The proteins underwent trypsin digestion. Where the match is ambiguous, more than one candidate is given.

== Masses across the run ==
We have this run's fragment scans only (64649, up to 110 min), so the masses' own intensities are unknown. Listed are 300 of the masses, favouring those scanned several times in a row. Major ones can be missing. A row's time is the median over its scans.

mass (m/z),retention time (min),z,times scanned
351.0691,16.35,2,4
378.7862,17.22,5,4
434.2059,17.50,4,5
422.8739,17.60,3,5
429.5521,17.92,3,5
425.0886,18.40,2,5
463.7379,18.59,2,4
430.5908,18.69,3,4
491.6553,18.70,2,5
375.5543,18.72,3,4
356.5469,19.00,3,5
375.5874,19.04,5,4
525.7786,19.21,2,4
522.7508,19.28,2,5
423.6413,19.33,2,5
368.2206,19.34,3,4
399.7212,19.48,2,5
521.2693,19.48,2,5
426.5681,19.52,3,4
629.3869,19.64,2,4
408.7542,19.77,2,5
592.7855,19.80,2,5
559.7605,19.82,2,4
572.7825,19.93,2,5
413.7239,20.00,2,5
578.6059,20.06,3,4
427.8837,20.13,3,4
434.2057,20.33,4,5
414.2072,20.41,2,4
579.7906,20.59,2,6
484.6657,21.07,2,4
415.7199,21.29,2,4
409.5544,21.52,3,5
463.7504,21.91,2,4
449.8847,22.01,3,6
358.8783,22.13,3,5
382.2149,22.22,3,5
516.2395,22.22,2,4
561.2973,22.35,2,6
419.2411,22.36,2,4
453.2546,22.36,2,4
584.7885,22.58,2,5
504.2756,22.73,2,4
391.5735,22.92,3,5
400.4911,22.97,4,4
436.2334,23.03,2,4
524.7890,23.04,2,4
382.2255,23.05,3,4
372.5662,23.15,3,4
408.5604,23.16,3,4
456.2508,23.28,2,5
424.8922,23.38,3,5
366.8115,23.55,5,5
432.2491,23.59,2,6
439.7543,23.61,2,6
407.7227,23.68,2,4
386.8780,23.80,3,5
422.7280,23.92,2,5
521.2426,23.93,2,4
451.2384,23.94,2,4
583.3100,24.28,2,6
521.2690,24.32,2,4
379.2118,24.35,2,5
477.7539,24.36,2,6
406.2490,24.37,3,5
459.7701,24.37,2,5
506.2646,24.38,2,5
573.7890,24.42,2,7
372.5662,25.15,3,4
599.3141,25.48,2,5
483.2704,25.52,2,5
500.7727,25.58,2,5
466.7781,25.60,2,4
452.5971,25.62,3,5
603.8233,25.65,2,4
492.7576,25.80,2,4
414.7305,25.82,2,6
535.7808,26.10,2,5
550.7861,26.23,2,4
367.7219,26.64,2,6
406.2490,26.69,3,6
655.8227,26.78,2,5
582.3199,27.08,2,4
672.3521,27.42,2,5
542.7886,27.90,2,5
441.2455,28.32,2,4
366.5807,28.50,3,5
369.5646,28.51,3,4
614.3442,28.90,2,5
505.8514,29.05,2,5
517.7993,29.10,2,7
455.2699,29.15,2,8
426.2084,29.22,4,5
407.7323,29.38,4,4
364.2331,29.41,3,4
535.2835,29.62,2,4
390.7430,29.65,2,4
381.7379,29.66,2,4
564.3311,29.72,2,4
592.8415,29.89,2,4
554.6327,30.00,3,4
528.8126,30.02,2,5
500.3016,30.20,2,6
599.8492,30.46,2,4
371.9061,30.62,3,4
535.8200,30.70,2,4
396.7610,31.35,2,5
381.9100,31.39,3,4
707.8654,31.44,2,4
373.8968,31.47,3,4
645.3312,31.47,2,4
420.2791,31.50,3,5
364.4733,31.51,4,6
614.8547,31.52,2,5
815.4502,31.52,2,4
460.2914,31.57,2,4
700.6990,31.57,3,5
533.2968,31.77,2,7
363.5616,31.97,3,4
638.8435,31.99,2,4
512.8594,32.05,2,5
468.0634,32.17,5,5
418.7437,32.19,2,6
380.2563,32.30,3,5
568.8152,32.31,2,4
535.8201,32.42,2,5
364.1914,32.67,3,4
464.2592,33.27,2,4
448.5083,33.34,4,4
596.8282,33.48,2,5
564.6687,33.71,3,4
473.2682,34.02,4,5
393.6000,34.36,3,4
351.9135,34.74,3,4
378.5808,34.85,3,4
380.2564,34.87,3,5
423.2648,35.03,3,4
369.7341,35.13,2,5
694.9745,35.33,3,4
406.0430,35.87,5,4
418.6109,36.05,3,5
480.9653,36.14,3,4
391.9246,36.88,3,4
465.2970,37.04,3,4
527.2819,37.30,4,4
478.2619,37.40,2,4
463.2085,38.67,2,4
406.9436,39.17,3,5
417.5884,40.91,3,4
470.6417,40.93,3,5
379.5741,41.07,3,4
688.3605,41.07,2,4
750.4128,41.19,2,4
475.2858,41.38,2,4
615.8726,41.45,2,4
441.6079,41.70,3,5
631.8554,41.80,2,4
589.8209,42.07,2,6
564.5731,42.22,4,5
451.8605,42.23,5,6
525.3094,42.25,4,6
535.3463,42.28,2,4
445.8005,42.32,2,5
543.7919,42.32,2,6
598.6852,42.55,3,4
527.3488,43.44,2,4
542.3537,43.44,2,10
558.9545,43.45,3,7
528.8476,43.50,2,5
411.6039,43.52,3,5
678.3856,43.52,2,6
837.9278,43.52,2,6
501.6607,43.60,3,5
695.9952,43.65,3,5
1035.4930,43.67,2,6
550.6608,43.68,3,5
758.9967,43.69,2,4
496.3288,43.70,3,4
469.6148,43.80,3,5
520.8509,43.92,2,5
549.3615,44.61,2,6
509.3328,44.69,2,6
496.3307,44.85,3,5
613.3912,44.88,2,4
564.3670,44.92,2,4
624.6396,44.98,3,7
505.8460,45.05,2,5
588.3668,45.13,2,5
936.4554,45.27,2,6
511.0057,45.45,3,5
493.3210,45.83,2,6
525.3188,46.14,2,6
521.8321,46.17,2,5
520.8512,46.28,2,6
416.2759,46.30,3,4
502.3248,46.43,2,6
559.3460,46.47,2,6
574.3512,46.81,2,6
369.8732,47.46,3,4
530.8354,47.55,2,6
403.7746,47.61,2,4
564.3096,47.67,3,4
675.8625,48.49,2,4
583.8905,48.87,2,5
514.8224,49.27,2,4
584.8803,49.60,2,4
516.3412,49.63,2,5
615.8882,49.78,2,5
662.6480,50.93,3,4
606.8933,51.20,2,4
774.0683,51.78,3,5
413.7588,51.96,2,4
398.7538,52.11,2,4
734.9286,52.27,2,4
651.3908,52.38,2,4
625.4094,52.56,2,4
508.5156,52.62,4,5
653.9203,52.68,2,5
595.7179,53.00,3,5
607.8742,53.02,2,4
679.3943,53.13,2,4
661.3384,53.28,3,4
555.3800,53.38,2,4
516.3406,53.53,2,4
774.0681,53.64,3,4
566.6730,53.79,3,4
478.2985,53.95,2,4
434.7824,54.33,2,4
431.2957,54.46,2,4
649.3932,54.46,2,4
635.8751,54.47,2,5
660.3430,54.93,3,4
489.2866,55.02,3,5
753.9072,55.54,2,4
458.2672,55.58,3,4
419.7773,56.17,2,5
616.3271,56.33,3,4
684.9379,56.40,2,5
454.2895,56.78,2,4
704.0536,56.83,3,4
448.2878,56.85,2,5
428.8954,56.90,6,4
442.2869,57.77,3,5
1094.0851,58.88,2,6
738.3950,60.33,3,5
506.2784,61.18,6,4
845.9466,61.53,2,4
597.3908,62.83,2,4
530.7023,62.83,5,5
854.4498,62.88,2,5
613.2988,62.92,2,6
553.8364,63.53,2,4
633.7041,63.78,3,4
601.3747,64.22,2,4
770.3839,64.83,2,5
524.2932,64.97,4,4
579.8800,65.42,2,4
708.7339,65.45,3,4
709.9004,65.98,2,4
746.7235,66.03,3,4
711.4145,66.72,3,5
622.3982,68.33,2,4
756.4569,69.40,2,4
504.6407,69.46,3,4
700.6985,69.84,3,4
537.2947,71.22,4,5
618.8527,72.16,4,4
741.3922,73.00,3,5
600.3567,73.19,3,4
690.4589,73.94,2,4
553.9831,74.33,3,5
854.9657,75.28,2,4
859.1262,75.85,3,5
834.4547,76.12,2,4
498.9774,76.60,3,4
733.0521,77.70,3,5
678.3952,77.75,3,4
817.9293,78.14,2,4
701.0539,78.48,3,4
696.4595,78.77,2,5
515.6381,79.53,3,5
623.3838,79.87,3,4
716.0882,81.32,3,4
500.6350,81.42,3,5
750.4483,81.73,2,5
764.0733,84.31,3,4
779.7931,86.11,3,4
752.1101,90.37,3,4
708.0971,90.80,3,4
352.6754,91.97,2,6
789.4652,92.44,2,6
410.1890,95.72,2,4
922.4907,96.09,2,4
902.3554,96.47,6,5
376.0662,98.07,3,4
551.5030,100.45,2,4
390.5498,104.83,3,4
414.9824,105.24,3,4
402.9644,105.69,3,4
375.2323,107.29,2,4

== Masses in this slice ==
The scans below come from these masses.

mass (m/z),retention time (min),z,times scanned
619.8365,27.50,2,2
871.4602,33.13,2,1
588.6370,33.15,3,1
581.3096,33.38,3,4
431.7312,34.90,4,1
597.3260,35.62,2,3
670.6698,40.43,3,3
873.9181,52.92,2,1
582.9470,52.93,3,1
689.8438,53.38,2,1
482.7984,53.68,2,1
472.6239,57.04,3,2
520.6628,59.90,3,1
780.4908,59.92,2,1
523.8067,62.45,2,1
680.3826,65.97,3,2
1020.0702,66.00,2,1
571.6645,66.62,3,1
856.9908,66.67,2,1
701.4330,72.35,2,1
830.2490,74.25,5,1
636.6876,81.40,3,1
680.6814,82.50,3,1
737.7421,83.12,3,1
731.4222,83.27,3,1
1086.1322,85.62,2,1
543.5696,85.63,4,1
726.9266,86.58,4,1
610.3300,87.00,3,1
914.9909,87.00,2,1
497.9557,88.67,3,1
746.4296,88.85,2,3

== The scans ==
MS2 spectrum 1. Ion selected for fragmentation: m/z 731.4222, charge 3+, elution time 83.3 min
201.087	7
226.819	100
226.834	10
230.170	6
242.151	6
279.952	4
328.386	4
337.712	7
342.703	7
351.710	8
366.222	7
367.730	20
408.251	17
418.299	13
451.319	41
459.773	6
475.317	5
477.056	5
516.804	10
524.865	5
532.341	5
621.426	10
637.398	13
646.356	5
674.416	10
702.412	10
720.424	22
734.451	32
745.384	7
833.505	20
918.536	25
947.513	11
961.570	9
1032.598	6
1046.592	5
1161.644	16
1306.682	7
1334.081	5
Fragment annotation:
ion	m/z
y1 +K[TMTpro]	451.319
y2 +W	637.398
y3 +P	734.451
y3²⁺	367.730
y5 +PS	918.536
y5²⁺	459.773
b1 +[TMTpro]-I	418.299
b2 +N	532.341
b4 +ST	720.424
b5 +L	833.505
b6 +Q	961.570
b7 +A	1032.598
b8 +E	1161.644
b4-H2O	702.412
internal AE	201.087
internal LQ	242.151
Peptide: [TMTpro]-INSTLQAELPSPWK[TMTpro]
Posterior probability: 99%

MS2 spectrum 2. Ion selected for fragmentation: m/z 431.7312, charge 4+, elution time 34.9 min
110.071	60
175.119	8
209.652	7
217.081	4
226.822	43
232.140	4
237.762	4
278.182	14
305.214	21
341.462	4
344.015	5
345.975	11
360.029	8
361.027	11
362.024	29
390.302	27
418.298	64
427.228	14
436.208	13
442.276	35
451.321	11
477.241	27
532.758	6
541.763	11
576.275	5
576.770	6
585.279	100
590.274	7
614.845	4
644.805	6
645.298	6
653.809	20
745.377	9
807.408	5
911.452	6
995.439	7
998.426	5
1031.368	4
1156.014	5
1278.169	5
Fragment annotation:
ion	m/z
y1 +R	175.119
y2 +G	232.140
y4 +PI	442.276
y8²⁺	477.241
y9²⁺ +E	541.763
y10²⁺ +S	585.279
y11²⁺ +H	653.809
y11³⁺	436.208
b1 +[TMTpro]-I	418.298
b2²⁺ +H	278.182
y7-NH3	807.408
y9-H2O²⁺	532.758
y10-H2O²⁺	576.275
y10-NH3²⁺	576.770
y11-H2O²⁺	644.805
y11-NH3²⁺	645.298
a1	390.302
precursor-H2O⁴⁺	427.228
internal SE	217.081
H immonium	110.071
tag ion	305.214
Peptide: [TMTpro]-IHSEED[Dehydrated]ERPIGR
Posterior probability: 60%
Other possibilities: [TMTpro]-IHSEEDE[Dehydrated]RPIGR, probability 30%

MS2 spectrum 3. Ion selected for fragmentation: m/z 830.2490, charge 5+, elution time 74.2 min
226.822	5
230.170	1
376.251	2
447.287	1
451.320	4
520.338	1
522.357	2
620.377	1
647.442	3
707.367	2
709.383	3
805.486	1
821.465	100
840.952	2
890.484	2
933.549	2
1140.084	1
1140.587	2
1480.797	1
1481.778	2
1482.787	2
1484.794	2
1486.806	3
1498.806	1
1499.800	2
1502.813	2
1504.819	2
Fragment annotation:
ion	m/z
y1 +K[TMTpro]	451.320
y3 +PV	647.442
b9²⁺	840.952
b10²⁺ +V	890.484
b14²⁺	1140.084
b14²⁺ M+1	1140.587
Peptide: [TMTpro]-EQTPEK[TMTpro]ETEVQNEQPVVEEIVQAQEPVK[TMTpro]
Posterior probability: 60%

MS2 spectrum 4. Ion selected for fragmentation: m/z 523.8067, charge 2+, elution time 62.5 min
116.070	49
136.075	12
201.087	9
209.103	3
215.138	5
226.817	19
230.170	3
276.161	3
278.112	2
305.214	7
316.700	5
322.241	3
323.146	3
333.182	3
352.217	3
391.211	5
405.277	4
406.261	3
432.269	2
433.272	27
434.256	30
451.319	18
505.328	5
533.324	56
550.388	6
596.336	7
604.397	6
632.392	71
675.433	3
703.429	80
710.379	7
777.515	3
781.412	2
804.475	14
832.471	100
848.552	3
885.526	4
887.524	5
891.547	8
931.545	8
Fragment annotation:
ion	m/z
y1 +P	116.070
y2 +V	215.138
b1 +[TMTpro]-E	434.256
b2 +V	533.324
b3 +V	632.392
b4 +A	703.429
b5 +E	832.471
b6 +V	931.545
a1	406.261
a2	505.328
a3	604.397
a4	675.433
a5	804.475
internal AE	201.087
tag ion	305.214
Peptide: [TMTpro]-EVVAEVP
Posterior probability: 90%

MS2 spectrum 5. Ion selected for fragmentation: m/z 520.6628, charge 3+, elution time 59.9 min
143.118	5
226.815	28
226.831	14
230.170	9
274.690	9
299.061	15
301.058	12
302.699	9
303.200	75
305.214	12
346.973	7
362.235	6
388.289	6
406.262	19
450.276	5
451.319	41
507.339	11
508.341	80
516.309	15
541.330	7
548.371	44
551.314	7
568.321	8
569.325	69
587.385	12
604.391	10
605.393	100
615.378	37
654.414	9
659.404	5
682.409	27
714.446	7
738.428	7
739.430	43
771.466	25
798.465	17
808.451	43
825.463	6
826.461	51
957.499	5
Fragment annotation:
ion	m/z
y1 +K[TMTpro]	451.319
y2 +P	548.371
y2²⁺	274.690
b1 +[TMTpro]-G	362.235
b3 +PG	516.309
b4 +V	615.378
b5 +V	714.446
b6 +G	771.466
y3-NH3	659.404
a4	587.385
tag ion	305.214
Peptide: [TMTpro]-GPGVVGLQPK[TMTpro]
Posterior probability: 99%
Probably co-isolated: [TMTpro]-TYIGSMPGK[TMTpro]/3 at m/z 521.30, with y2 508.341, b2 569.325, y3 605.393, b3 682.409, b4 739.430, b5 826.461, b6 957.499

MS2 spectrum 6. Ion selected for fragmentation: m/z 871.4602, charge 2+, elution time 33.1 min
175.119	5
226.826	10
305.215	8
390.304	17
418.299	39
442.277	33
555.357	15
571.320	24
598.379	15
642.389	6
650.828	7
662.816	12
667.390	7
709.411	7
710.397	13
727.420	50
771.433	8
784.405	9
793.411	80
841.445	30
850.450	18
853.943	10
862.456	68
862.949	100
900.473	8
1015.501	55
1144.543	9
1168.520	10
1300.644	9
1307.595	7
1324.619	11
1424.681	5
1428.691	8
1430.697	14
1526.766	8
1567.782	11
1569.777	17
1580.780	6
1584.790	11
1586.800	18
Fragment annotation:
ion	m/z
y1 +R	175.119
y4 +PIG	442.277
y5 +R	598.379
y6 +E	727.420
y11	1324.619
y11²⁺	662.816
b1 +[TMTpro]-I	418.299
b2 +H	555.357
b3 +S	642.389
b4 +E	771.433
b5 +E	900.473
b6 +D	1015.501
b7 +E	1144.543
b8 +R	1300.644
b8²⁺	650.828
b11²⁺ +PIG	784.405
y6-H2O	709.411
y6-NH3	710.397
y11-NH3	1307.595
a1	390.304
precursor-H2O²⁺	862.456
precursor-NH3²⁺	862.949
tag ion	305.215
Peptide: [TMTpro]-IHSEEDERPIGR
Posterior probability: 99%

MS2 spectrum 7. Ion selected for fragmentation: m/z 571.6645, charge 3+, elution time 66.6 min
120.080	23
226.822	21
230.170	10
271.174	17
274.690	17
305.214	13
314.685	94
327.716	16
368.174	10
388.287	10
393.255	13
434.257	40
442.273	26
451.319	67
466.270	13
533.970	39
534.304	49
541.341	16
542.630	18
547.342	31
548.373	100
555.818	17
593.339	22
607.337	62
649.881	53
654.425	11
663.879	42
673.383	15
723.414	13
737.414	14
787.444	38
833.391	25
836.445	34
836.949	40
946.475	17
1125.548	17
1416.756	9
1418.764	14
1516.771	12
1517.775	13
Fragment annotation:
ion	m/z
y9	833.391
y10 +I	946.475
b1 +[TMTpro]-H	442.273
b2 +V	541.341
b2²⁺	271.174
b3 +L	654.425
b3²⁺	327.716
tag ion	305.214
Peptide: [TMTpro]-HVLIIGGGDGAMLR
Posterior probability: 90%

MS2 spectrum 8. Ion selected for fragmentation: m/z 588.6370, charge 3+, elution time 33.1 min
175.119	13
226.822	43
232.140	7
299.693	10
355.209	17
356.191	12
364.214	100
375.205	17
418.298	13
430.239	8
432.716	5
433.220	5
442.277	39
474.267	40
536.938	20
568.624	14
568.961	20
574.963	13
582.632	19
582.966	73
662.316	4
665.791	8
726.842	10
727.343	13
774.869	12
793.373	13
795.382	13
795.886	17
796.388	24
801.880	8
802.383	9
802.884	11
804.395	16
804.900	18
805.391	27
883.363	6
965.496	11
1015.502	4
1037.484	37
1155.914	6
Against scan 6, this peptide measures about 21.98 Da heavier. Recurring here: that scan's b1, y1 and y4. Moved by the same mass: scan 6's b6 to 1037.484.
Fragment annotation:
ion	m/z
y1 +R	175.119
y2 +G	232.140
y4 +PI	442.277
y5²⁺ +R	299.693
y6²⁺ +E	364.214
y7²⁺ +D[Cation:Na]	432.716
b1 +[TMTpro]-I	418.298
b6	1037.484
y6-H2O²⁺	355.209
precursor-H2O³⁺	582.632
precursor-NH3³⁺	582.966
y7²⁺ M+1	433.220
Peptide: [TMTpro]-IHSEEDERPIGR, carrying a sodium ion in place of a proton (+21.982 Da) at an undetermined site
Posterior probability: 90%

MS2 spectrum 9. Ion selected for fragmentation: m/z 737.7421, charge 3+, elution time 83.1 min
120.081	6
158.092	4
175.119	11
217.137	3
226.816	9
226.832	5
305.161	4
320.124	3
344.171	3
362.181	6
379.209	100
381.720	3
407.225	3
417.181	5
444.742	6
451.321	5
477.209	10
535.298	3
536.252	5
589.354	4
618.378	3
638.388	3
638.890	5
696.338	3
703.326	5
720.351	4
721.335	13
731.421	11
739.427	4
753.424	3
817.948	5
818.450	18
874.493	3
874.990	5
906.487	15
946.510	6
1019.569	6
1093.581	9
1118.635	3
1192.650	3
Fragment annotation:
ion	m/z
y1 +R	175.119
y4 +FVN	535.298
y6 +PV	731.421
y7 +S	818.450
y8 +Q	946.510
y9 +F	1093.581
y10 +V	1192.650
b3 +[TMTpro]-ELA	618.378
b7	906.487
b8 +L	1019.569
b9 +V	1118.635
y1-NH3	158.092
F immonium	120.081
Peptide: [TMTpro]-ELAGSSGLVFQSPVFVNR
Posterior probability: 99%

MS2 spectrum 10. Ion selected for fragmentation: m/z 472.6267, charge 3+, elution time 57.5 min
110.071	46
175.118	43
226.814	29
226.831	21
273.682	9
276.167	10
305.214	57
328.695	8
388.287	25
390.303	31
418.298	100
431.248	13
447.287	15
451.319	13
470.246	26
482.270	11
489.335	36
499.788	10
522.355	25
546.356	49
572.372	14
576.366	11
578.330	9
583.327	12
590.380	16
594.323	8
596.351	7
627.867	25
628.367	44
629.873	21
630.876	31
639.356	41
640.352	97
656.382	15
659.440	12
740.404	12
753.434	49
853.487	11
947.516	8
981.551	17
Fragment annotation:
ion	m/z
y1 +R	175.118
y5	656.382
y5²⁺	328.695
y8²⁺ +QLT	499.788
b1 +[TMTpro]-I	418.298
b2 +Q	546.356
b3 +L	659.440
y5-NH3	639.356
y6-NH3	740.404
y7-NH3	853.487
y8-NH3	981.551
a1	390.303
internal PLRD	482.270
tag ion	305.214
Peptide: [TMTpro]-IQLTPLRDR
Posterior probability: 99%
Probably co-isolated: [TMTpro]-LATEK[TMTpro]FDGHIGIGHTR/5 at m/z 472.87, with y2 276.167, y4 470.246, b2 489.335, y5 583.327, b3 590.380, y6 640.352, y7 753.434, y9 947.516

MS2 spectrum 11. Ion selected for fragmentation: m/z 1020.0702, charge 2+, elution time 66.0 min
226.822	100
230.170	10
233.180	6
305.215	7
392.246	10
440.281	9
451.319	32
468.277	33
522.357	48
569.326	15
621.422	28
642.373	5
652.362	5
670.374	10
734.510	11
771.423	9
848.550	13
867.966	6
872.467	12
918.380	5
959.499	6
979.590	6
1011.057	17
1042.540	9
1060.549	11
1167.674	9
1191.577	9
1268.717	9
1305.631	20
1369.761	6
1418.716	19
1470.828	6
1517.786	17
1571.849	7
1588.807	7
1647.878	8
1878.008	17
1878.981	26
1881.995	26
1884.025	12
Fragment annotation:
ion	m/z
y1 +K[TMTpro]	451.319
y2 +A	522.357
y3 +V	621.422
y4 +L	734.510
y5 +N	848.550
y6 +M	979.590
y8 +ST	1167.674
y9 +T	1268.717
y10 +T	1369.761
y11 +T	1470.828
y12 +T	1571.849
b1 +[TMTpro]-Y	468.277
b2 +T	569.326
b3 +T	670.374
b4 +T	771.423
b5 +T	872.467
b6 +S	959.499
b7 +T	1060.549
b8 +M	1191.577
b9 +N	1305.631
b10 +L	1418.716
b11 +V	1517.786
b12 +A	1588.807
b3-H2O	652.362
b7-H2O	1042.540
a1	440.281
a3	642.373
precursor-H2O²⁺	1011.057
tag ion	305.215
Peptide: [TMTpro]-YTTTTSTMNLVAK[TMTpro]
Posterior probability: 99%

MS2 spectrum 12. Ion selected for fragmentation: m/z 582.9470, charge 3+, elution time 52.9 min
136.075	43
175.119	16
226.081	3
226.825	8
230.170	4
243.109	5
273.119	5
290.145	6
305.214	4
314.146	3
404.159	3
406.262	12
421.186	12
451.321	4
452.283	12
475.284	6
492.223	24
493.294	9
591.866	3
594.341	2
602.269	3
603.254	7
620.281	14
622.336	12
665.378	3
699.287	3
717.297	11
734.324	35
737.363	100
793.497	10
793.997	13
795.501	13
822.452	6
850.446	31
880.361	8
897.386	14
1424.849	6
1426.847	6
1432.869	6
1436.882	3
Fragment annotation:
ion	m/z
y1 +R	175.119
y2 +D	290.145
y3 +M	421.186
y4 +A	492.223
y5 +Q	620.281
y6 +N	734.324
y7 +Y	897.386
b1 +[TMTpro]-T	406.262
b2 +S	493.294
b3 +E	622.336
b4 +D	737.363
b5 +L	850.446
y2-NH3	273.119
y3-NH3	404.159
y5-H2O	602.269
y5-NH3	603.254
y6-NH3	717.297
y7-NH3	880.361
b2-H2O	475.284
a3	594.341
a5	822.452
internal NQ	243.109
internal NQA	314.146
Y immonium	136.075
tag ion	305.214
Peptide: [TMTpro]-TSEDLYNQAMDR
Posterior probability: 99%

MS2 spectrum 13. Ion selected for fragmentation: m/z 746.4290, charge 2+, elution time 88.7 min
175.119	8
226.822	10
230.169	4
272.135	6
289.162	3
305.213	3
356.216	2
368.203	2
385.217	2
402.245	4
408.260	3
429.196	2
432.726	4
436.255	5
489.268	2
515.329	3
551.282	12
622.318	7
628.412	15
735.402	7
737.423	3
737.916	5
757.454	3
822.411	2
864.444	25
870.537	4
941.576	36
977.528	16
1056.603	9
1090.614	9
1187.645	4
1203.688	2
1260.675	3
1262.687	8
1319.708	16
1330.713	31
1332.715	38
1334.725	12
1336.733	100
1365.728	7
Fragment annotation:
ion	m/z
y1 +R	175.119
y2 +N	289.162
y3 +I	402.245
y4 +L	515.329
y5 +L	628.412
y6 +E	757.454
y7 +L	870.537
y8 +A	941.576
y9 +D	1056.603
b1 +[TMTpro]-M	436.255
b2 +D	551.282
b3 +A	622.318
b4 +L	735.402
b5 +E	864.444
b6 +L	977.528
b7 +L	1090.614
b8 +I	1203.688
y2-NH3	272.135
y3-NH3	385.217
a1	408.260
precursor-H2O²⁺	737.423
precursor-NH3²⁺	737.916
internal LEL	356.216
internal DALE	429.196
tag ion	305.213
Peptide: [TMTpro]-MDALELLINR
Posterior probability: 99%

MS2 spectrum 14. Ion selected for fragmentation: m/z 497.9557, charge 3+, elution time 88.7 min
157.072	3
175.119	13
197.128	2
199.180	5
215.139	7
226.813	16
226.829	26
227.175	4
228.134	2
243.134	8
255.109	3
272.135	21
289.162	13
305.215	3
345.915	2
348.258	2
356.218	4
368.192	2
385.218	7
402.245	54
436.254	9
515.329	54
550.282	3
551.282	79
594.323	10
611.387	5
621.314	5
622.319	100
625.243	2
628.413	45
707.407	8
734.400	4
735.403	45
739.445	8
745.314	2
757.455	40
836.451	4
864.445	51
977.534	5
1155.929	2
Same neutral mass as scan 13, at another charge and at about the same time. The peaks in common include that scan's b5, b6, y1, y2, y3, y4, y5 and y6.
Fragment annotation:
ion	m/z
y1 +R	175.119
y2 +N	289.162
y3 +I	402.245
y4 +L	515.329
y5 +L	628.413
y6 +E	757.455
b1 +[TMTpro]-M	436.254
b2 +D	551.282
b3 +A	622.319
b4 +L	735.403
b5 +E	864.445
b6 +L	977.534
y2-NH3	272.135
y3-NH3	385.218
y5-NH3	611.387
y6-H2O	739.445
a3	594.323
a4	707.407
a5	836.451
internal LL-CO	199.180
internal LE-CO	215.139
internal LL	227.175
internal IN	228.134
internal LE	243.134
internal LEL	356.218
tag ion	305.215
Peptide: [TMTpro]-MDALELLINR
Posterior probability: 99%

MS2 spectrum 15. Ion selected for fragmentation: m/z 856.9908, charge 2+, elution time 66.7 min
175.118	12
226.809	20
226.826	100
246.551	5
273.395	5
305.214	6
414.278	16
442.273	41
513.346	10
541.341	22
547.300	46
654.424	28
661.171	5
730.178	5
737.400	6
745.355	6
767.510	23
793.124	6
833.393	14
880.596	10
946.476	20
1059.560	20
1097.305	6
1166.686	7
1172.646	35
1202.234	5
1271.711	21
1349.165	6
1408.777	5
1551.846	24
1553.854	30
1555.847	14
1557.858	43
The same neutral mass as scan 7, in a different charge state and at about the same time. The peaks in common include scan 7's b1, b2, b3, y9 and y10.
Fragment annotation:
ion	m/z
y1 +R	175.118
y5	547.300
y9	833.393
y10 +I	946.476
y11 +I	1059.560
y12 +L	1172.646
y13 +V	1271.711
b1 +[TMTpro]-H	442.273
b2 +V	541.341
b3 +L	654.424
b4 +I	767.510
b5 +I	880.596
b9	1166.686
a1	414.278
a2	513.346
tag ion	305.214
Peptide: [TMTpro]-HVLIIGGGDGAMLR
Posterior probability: 99%

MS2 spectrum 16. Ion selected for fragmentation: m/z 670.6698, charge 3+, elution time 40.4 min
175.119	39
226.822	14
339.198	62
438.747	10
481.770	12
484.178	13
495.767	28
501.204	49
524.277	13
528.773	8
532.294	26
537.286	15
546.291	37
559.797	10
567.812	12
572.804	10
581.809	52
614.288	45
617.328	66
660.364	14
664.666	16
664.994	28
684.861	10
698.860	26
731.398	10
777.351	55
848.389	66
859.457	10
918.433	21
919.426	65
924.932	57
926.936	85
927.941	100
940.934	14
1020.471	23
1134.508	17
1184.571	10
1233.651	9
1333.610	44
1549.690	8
Fragment annotation: nothing assigned
Peptide: none found

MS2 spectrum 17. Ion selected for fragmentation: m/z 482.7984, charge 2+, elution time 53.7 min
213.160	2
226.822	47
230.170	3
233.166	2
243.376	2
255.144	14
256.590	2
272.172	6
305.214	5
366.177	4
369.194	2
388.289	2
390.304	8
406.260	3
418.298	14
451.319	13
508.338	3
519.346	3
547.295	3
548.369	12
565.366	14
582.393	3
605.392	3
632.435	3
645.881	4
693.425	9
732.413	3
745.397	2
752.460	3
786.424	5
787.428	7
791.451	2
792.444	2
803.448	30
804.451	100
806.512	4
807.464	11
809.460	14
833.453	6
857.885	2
Fragment annotation: nothing assigned
Peptide: not identified

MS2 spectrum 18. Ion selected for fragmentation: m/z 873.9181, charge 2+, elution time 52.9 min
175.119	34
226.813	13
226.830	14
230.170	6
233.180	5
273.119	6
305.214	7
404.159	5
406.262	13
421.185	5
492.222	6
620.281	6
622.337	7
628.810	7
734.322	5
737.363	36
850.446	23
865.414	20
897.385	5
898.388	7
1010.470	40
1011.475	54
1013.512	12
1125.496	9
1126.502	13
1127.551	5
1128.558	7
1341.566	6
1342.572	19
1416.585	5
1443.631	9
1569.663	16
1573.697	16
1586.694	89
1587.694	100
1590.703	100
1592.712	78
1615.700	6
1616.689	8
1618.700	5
The same neutral mass as scan 12, at another charge and at about the same time. The peaks in common include scan 12's b4, b5, y1, y3, y4, y5, y6 and y7.
Fragment annotation:
ion	m/z
y1 +R	175.119
y3 +MD	421.185
y4 +A	492.222
y5 +Q	620.281
y6 +N	734.322
y7 +Y	897.385
y8 +L	1010.470
y9 +D	1125.496
y11 +SE	1341.566
b1 +[TMTpro]-T	406.262
b3 +SE	622.337
b4 +D	737.363
b5 +L	850.446
b6 +Y	1013.512
b7 +N	1127.551
y2-NH3	273.119
y3-NH3	404.159
tag ion	305.214
Peptide: [TMTpro]-TSEDLYNQAMDR
Posterior probability: 99%

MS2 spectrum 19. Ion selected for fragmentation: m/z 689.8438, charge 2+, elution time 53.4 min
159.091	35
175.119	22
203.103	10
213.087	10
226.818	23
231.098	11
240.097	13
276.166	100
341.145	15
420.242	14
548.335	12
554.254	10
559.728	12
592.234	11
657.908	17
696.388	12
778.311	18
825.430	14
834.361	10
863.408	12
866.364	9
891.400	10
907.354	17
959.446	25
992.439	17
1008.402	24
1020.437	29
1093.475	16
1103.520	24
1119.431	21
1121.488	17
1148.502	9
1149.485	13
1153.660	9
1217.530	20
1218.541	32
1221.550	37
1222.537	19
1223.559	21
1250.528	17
Fragment annotation:
ion	m/z
y1 +R	175.119
y2 +T	276.166
y4 +YD	554.254
y7 +YLE	959.446
b1 +[TMTpro]-D	420.242
b3 +YL	696.388
b4 +E	825.430
b6 +YD	1103.520
Peptide: [TMTpro]-DYLEYDTR
Posterior probability: 99%

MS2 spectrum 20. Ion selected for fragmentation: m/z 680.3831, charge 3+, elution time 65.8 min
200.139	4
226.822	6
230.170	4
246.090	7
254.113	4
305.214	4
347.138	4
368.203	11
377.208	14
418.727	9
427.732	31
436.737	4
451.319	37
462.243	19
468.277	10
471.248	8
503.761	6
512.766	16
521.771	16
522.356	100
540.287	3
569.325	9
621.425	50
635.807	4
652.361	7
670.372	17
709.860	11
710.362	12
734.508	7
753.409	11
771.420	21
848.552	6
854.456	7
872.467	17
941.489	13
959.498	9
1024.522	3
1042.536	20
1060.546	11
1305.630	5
The same neutral mass as scan 11, at another charge and at about the same time. Recurring here: scan 11's b6, b7, b9, y1, y2, y3, y4 and y5.
Fragment annotation:
ion	m/z
y1 +K[TMTpro]	451.319
y2 +A	522.356
y3 +V	621.425
y4 +L	734.508
y5 +N	848.552
b1 +[TMTpro]-Y	468.277
b2 +T	569.325
b3 +T	670.372
b4 +T	771.420
b5 +T	872.467
b6 +S	959.498
b7 +T	1060.546
b9 +MN	1305.630
b3-H2O	652.361
b4-H2O	753.409
b5-H2O	854.456
b6-H2O	941.489
b7-H2O	1042.536
internal MN	246.090
internal TMN	347.138
tag ion	305.214
Peptide: [TMTpro]-YTTTTSTMNLVAK[TMTpro]
Posterior probability: 99%

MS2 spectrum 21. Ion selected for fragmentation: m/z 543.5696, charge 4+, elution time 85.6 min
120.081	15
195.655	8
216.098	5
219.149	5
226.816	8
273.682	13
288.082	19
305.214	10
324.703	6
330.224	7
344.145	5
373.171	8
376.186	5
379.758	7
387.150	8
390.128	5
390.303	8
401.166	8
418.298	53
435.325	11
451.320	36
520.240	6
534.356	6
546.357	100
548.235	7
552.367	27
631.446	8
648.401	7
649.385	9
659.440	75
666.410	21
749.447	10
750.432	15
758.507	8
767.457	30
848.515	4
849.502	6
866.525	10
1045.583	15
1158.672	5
Fragment annotation:
ion	m/z
y1 +K[TMTpro]	451.320
y2 +T	552.367
y3 +N	666.410
y4 +T	767.457
y5 +V	866.525
b1 +[TMTpro]-I	418.298
b2 +Q	546.357
b3 +L	659.440
b4 +V	758.507
b7 +GDD	1045.583
b8 +L	1158.672
y2-H2O	534.356
y3-H2O	648.401
y3-NH3	649.385
y3-H2O²⁺	324.703
y4-H2O	749.447
y4-NH3	750.432
y5-H2O	848.515
y5-NH3	849.502
a1	390.303
a3	631.446
internal TN	216.098
internal GDD	288.082
internal DDL	344.145
internal DLF	376.186
internal VGDD	387.150
internal GDDL	401.166
F immonium	120.081
tag ion	305.214
Peptide: [TMTpro]-IQLVGDDLFVTNTK[TMTpro]
Posterior probability: 99%

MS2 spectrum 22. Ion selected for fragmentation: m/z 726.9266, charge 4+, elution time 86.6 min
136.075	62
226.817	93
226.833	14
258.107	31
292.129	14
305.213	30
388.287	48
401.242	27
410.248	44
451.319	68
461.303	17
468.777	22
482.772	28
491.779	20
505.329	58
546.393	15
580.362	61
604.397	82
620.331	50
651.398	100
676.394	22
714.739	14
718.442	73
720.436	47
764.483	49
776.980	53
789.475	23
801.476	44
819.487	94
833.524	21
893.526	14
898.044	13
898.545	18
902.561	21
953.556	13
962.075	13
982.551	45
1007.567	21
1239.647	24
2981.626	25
Fragment annotation:
ion	m/z
y1 +K[TMTpro]	451.319
y2 +E	580.362
y3 +A	651.398
y4 +L	764.483
y5 +E	893.526
y6 +N	1007.567
y7²⁺ +K[TMTpro]	720.436
y8²⁺ +L	776.980
y9²⁺ +I	833.524
y10²⁺ +E	898.044
y11²⁺ +Q	962.075
b2 +[TMTpro]-SL	505.329
b3 +V	604.397
b4 +N	718.442
b5 +T	819.487
b6 +Y	982.551
b8 +QE	1239.647
y11-NH3²⁺	953.556
b5-H2O	801.476
internal QE	258.107
internal YQ	292.129
internal LK[TMTpro]	546.393
internal K[TMTpro]NE	676.394
internal LK[TMTpro]NE	789.475
Y immonium	136.075
tag ion	305.213
y10²⁺ M+1	898.545
Peptide: [TMTpro]-SLVNTYQEILK[TMTpro]NELAEK[TMTpro]
Posterior probability: 99%

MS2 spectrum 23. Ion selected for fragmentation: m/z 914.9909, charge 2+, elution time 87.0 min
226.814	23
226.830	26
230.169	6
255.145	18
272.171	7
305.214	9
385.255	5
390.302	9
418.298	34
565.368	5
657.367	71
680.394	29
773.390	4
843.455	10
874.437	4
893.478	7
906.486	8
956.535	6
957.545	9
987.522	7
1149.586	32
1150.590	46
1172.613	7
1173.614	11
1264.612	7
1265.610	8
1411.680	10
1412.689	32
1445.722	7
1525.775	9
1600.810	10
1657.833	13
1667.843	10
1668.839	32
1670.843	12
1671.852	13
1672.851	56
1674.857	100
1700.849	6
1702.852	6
Fragment annotation:
ion	m/z
y2 +PR	272.171
y3 +L	385.255
y6 +TGN	657.367
y10	1149.586
y11 +D	1264.612
y12 +F	1411.680
b1 +[TMTpro]-L	418.298
b2 +F	565.368
b3 +D	680.394
b4 +Y	843.455
b5 +L	956.535
b7 +TD	1172.613
y2-NH3	255.145
a1	390.302
tag ion	305.214
y11 M+1	1265.610
Peptide: [TMTpro]-LFDYLTDTGNLPR
Posterior probability: 99%

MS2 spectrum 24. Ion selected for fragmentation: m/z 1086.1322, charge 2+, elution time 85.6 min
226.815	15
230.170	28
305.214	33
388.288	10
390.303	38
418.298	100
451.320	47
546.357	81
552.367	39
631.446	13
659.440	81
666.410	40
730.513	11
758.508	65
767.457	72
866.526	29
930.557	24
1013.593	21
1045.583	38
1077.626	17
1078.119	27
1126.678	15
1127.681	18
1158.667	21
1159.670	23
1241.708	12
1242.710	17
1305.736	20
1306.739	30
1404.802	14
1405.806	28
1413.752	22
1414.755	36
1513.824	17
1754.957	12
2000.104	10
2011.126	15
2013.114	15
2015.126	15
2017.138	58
Same neutral mass as scan 21, in a different charge state and at about the same time. The peaks in common include that scan's b4, b7, b8, y1, y2, y3, y4 and y5.
Fragment annotation:
ion	m/z
y1 +K[TMTpro]	451.320
y2 +T	552.367
y3 +N	666.410
y4 +T	767.457
y5 +V	866.526
y6 +F	1013.593
y7 +L	1126.678
y8 +D	1241.708
y10 +GD	1413.752
b1 +[TMTpro]-I	418.298
b2 +Q	546.357
b3 +L	659.440
b4 +V	758.508
b6 +GD	930.557
b7 +D	1045.583
b8 +L	1158.667
b9 +F	1305.736
b10 +V	1404.802
a1	390.303
a3	631.446
a4	730.513
precursor-NH3²⁺	1077.626
tag ion	305.214
precursor-NH3²⁺ M+1	1078.119
y7 M+1	1127.681
b8 M+1	1159.670
y8 M+1	1242.710
b9 M+1	1306.739
y10 M+1	1414.755
Peptide: [TMTpro]-IQLVGDDLFVTNTK[TMTpro]
Posterior probability: 99%

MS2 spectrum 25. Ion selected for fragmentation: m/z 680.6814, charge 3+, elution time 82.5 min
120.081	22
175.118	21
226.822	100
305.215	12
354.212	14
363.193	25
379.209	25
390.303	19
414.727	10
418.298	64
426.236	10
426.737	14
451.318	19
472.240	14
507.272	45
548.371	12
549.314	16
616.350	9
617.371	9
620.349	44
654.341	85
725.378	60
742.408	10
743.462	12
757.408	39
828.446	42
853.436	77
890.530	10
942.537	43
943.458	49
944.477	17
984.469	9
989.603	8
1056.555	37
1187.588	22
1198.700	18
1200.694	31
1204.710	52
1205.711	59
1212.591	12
Fragment annotation:
ion	m/z
y1 +R	175.118
y4 +NFL	549.314
y5 +A	620.349
y6 +H	757.408
y6²⁺	379.209
y7 +A	828.446
y7²⁺	414.727
y8²⁺ +D	472.240
y9 +L	1056.555
y10 +M	1187.588
b2 +[TMTpro]-SD	507.272
b3 +F	654.341
b4 +A	725.378
b5 +Q	853.436
b6 +M	984.469
b8 +LD	1212.591
F immonium	120.081
tag ion	305.215
Peptide: [TMTpro]-SDFAQMLDAHANFLR
Posterior probability: 99%
Probably co-isolated: [TMTpro]-LPVEFVPVR/2 at m/z 680.42, with y5 617.371, b4 743.462, b5 890.530, y8 942.537, b6 989.603

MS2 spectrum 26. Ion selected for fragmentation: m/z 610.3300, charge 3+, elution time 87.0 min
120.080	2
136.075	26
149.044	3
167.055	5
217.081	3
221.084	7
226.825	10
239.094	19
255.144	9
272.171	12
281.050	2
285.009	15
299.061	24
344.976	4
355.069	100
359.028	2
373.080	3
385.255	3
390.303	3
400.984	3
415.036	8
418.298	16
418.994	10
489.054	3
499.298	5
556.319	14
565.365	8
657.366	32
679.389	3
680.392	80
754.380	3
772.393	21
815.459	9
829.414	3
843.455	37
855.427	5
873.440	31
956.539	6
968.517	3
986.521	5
The same neutral mass as scan 23, in a different charge state and at about the same time. Shared peaks include that scan's b1, b2, b3, b4, b5, y2, y3 and y6.
Fragment annotation:
ion	m/z
y2 +PR	272.171
y3 +L	385.255
y4 +N	499.298
y5 +G	556.319
y6 +T	657.366
y7 +D	772.393
y8 +T	873.440
y9 +L	986.521
b1 +[TMTpro]-L	418.298
b2 +F	565.365
b3 +D	680.392
b4 +Y	843.455
b5 +L	956.539
y2-NH3	255.144
y7-H2O	754.380
y8-H2O	855.427
y9-H2O	968.517
a1	390.303
a4	815.459
internal TD	217.081
F immonium	120.080
Y immonium	136.075
Peptide: [TMTpro]-LFDYLTDTGNLPR
Posterior probability: 99%

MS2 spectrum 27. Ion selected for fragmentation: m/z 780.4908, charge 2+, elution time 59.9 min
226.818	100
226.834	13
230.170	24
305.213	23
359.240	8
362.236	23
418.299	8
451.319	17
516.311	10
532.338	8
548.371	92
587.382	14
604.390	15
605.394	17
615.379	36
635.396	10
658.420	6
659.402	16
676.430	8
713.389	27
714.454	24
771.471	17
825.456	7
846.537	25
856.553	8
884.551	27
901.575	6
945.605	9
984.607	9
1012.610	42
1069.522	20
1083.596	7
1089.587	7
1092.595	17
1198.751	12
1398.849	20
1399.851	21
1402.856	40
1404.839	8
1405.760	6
The same neutral mass as scan 5, in a different charge state and at about the same time. Recurring here: that scan's b1, b3, b4, b5, b6, y1 and y2.
Fragment annotation:
ion	m/z
y1 +K[TMTpro]	451.319
y2 +P	548.371
y3 +Q	676.430
y5 +GL	846.537
y6 +V	945.605
y9 +PGV	1198.751
b1 +[TMTpro]-G	362.236
b3 +PG	516.311
b4 +V	615.379
b5 +V	714.454
b6 +G	771.471
b7 +L	884.551
b8 +Q	1012.610
y3-H2O	658.420
y3-NH3	659.402
a4	587.382
a7	856.553
tag ion	305.213
Peptide: [TMTpro]-GPGVVGLQPK[TMTpro]
Posterior probability: 99%

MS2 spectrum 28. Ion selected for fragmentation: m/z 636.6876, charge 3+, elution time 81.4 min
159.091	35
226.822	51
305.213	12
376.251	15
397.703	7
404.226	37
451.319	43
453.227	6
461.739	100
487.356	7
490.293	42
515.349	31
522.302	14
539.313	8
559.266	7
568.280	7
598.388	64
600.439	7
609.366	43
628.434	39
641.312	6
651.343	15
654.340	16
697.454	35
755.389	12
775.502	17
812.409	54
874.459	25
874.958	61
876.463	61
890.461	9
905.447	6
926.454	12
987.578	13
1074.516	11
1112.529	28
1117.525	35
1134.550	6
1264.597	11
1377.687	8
Fragment annotation:
ion	m/z
y1 +K[TMTpro]	451.319
y2 +F	598.388
y3 +V	697.454
b1 +[TMTpro]-A	376.251
b2 +Y	539.313
b3 +D	654.340
b4 +T	755.389
b5 +G	812.409
b8 +WGG	1112.529
W immonium	159.091
tag ion	305.213
Peptide: [TMTpro]-AYDTGWGGVVFK[TMTpro]
Posterior probability: 99%

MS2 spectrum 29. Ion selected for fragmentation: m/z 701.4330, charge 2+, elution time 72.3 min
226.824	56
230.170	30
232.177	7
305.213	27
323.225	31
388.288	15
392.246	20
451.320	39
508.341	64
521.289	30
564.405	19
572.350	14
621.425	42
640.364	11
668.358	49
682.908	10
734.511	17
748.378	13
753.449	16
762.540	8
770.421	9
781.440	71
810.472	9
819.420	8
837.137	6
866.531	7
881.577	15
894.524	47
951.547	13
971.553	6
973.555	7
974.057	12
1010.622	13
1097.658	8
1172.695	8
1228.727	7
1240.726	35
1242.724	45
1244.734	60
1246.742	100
Fragment annotation:
ion	m/z
y1 +K[TMTpro]	451.320
y2 +G	508.341
y3 +L	621.425
y4 +L	734.511
y5 +F	881.577
y6 +E	1010.622
b1 +[TMTpro]-S	392.246
b2 +E	521.289
b3 +F	668.358
b4 +L	781.440
b5 +L	894.524
b6 +G	951.547
a3	640.364
a4	753.449
a5	866.531
tag ion	305.213
Peptide: [TMTpro]-SEFLLGK[TMTpro]
Posterior probability: 99%

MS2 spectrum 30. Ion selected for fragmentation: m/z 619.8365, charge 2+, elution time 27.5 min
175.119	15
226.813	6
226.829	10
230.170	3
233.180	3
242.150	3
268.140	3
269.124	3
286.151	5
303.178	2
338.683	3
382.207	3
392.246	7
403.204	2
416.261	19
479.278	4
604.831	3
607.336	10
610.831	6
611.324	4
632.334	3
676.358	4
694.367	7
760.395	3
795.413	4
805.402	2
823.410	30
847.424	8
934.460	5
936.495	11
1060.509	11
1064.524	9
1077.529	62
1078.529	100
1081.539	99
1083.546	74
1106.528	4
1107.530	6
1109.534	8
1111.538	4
Fragment annotation:
ion	m/z
y1 +R	175.119
y2 +Q	303.178
y3 +L	416.261
y5 +SE	632.334
y6 +Q	760.395
y7 +S	847.424
b1 +[TMTpro]-S	392.246
b2 +S	479.278
b3 +Q	607.336
b4 +S	694.367
b5 +E	823.410
b6 +L	936.495
y2-NH3	286.151
b4-H2O	676.358
b5-H2O	805.402
a5	795.413
precursor-H2O²⁺	610.831
precursor-NH3²⁺	611.324
Peptide: [TMTpro]-SSQSELQR
Posterior probability: 99%

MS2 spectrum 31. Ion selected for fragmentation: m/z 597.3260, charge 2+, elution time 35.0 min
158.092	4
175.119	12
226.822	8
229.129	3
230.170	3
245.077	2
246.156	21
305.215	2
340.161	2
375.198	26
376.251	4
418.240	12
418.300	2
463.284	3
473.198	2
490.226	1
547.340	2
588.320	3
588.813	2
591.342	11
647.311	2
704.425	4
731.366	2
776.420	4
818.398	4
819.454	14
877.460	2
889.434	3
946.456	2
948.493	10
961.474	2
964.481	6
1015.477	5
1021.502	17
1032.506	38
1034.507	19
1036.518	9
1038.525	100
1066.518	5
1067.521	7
Fragment annotation:
ion	m/z
y1 +R	175.119
y2 +A	246.156
y3 +E	375.198
y4 +D	490.226
y6 +QL	731.366
y7 +S	818.398
b1 +[TMTpro]-A	376.251
b2 +S	463.284
b3 +Q	591.342
b4 +L	704.425
b5 +D	819.454
b6 +E	948.493
y1-NH3	158.092
y2-NH3	229.129
y4-NH3	473.198
precursor-H2O²⁺	588.320
precursor-NH3²⁺	588.813
tag ion	305.215
Peptide: [TMTpro]-ASQLDEAR
Posterior probability: 99%

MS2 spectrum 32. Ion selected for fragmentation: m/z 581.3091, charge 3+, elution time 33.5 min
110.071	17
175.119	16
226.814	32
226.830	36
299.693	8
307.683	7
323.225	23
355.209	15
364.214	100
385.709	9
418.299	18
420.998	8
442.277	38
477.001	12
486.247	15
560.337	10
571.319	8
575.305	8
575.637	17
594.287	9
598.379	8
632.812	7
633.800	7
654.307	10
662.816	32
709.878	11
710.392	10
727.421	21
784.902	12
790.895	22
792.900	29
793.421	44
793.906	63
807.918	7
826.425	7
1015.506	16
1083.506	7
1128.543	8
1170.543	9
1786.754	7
The same neutral mass as scan 6, in a different charge state and at about the same time. The peaks in common include scan 6's b1, b6, y1, y4, y5, y6 and y11²⁺.
Fragment annotation:
ion	m/z
y1 +R	175.119
y4 +PIG	442.277
y5 +R	598.379
y5²⁺	299.693
y6 +E	727.421
y6²⁺	364.214
y8²⁺ +ED	486.247
y10²⁺ +SE	594.287
y11²⁺ +H	662.816
b1 +[TMTpro]-I	418.299
b6	1015.506
y6-NH3	710.392
y6-H2O²⁺	355.209
y9-NH3	1083.506
y10-NH3	1170.543
y11-NH3²⁺	654.307
precursor-H2O³⁺	575.305
precursor-NH3³⁺	575.637
H immonium	110.071
Peptide: [TMTpro]-IHSEEDERPIGR
Posterior probability: 99%

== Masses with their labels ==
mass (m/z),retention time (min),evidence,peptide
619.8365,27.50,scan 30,[TMTpro]-SSQSELQR
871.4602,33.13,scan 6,[TMTpro]-IHSEEDERPIGR
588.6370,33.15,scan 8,"[TMTpro]-IHSEEDERPIGR plus a sodium ion in place of a proton (+21.982 Da), site not determined"
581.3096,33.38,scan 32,[TMTpro]-IHSEEDERPIGR
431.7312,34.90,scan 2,[TMTpro]-IHSEED[Dehydrated]ERPIGR (site uncertain)
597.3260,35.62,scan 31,[TMTpro]-ASQLDEAR
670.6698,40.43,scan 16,unknown
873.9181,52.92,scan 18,[TMTpro]-TSEDLYNQAMDR
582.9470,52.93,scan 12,[TMTpro]-TSEDLYNQAMDR
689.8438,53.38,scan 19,[TMTpro]-DYLEYDTR
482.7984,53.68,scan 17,unknown
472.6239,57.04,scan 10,[TMTpro]-IQLTPLRDR
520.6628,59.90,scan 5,[TMTpro]-GPGVVGLQPK[TMTpro]
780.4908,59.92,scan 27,[TMTpro]-GPGVVGLQPK[TMTpro]
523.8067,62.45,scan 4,[TMTpro]-EVVAEVP
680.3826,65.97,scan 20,[TMTpro]-YTTTTSTMNLVAK[TMTpro]
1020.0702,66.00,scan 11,[TMTpro]-YTTTTSTMNLVAK[TMTpro]
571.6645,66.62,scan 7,[TMTpro]-HVLIIGGGDGAMLR
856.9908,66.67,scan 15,[TMTpro]-HVLIIGGGDGAMLR
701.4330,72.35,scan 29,[TMTpro]-SEFLLGK[TMTpro]
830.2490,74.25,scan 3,[TMTpro]-EQTPEK[TMTpro]ETEVQNEQPVVEEIVQAQEPVK[TMTpro] (uncertain)
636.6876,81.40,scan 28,[TMTpro]-AYDTGWGGVVFK[TMTpro]
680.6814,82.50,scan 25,[TMTpro]-SDFAQMLDAHANFLR
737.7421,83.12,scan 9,[TMTpro]-ELAGSSGLVFQSPVFVNR
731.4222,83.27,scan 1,[TMTpro]-INSTLQAELPSPWK[TMTpro]
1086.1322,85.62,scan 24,[TMTpro]-IQLVGDDLFVTNTK[TMTpro]
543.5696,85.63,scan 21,[TMTpro]-IQLVGDDLFVTNTK[TMTpro]
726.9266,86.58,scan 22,[TMTpro]-SLVNTYQEILK[TMTpro]NELAEK[TMTpro]
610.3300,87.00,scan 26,[TMTpro]-LFDYLTDTGNLPR
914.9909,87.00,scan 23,[TMTpro]-LFDYLTDTGNLPR
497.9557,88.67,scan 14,[TMTpro]-MDALELLINR
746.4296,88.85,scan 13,[TMTpro]-MDALELLINR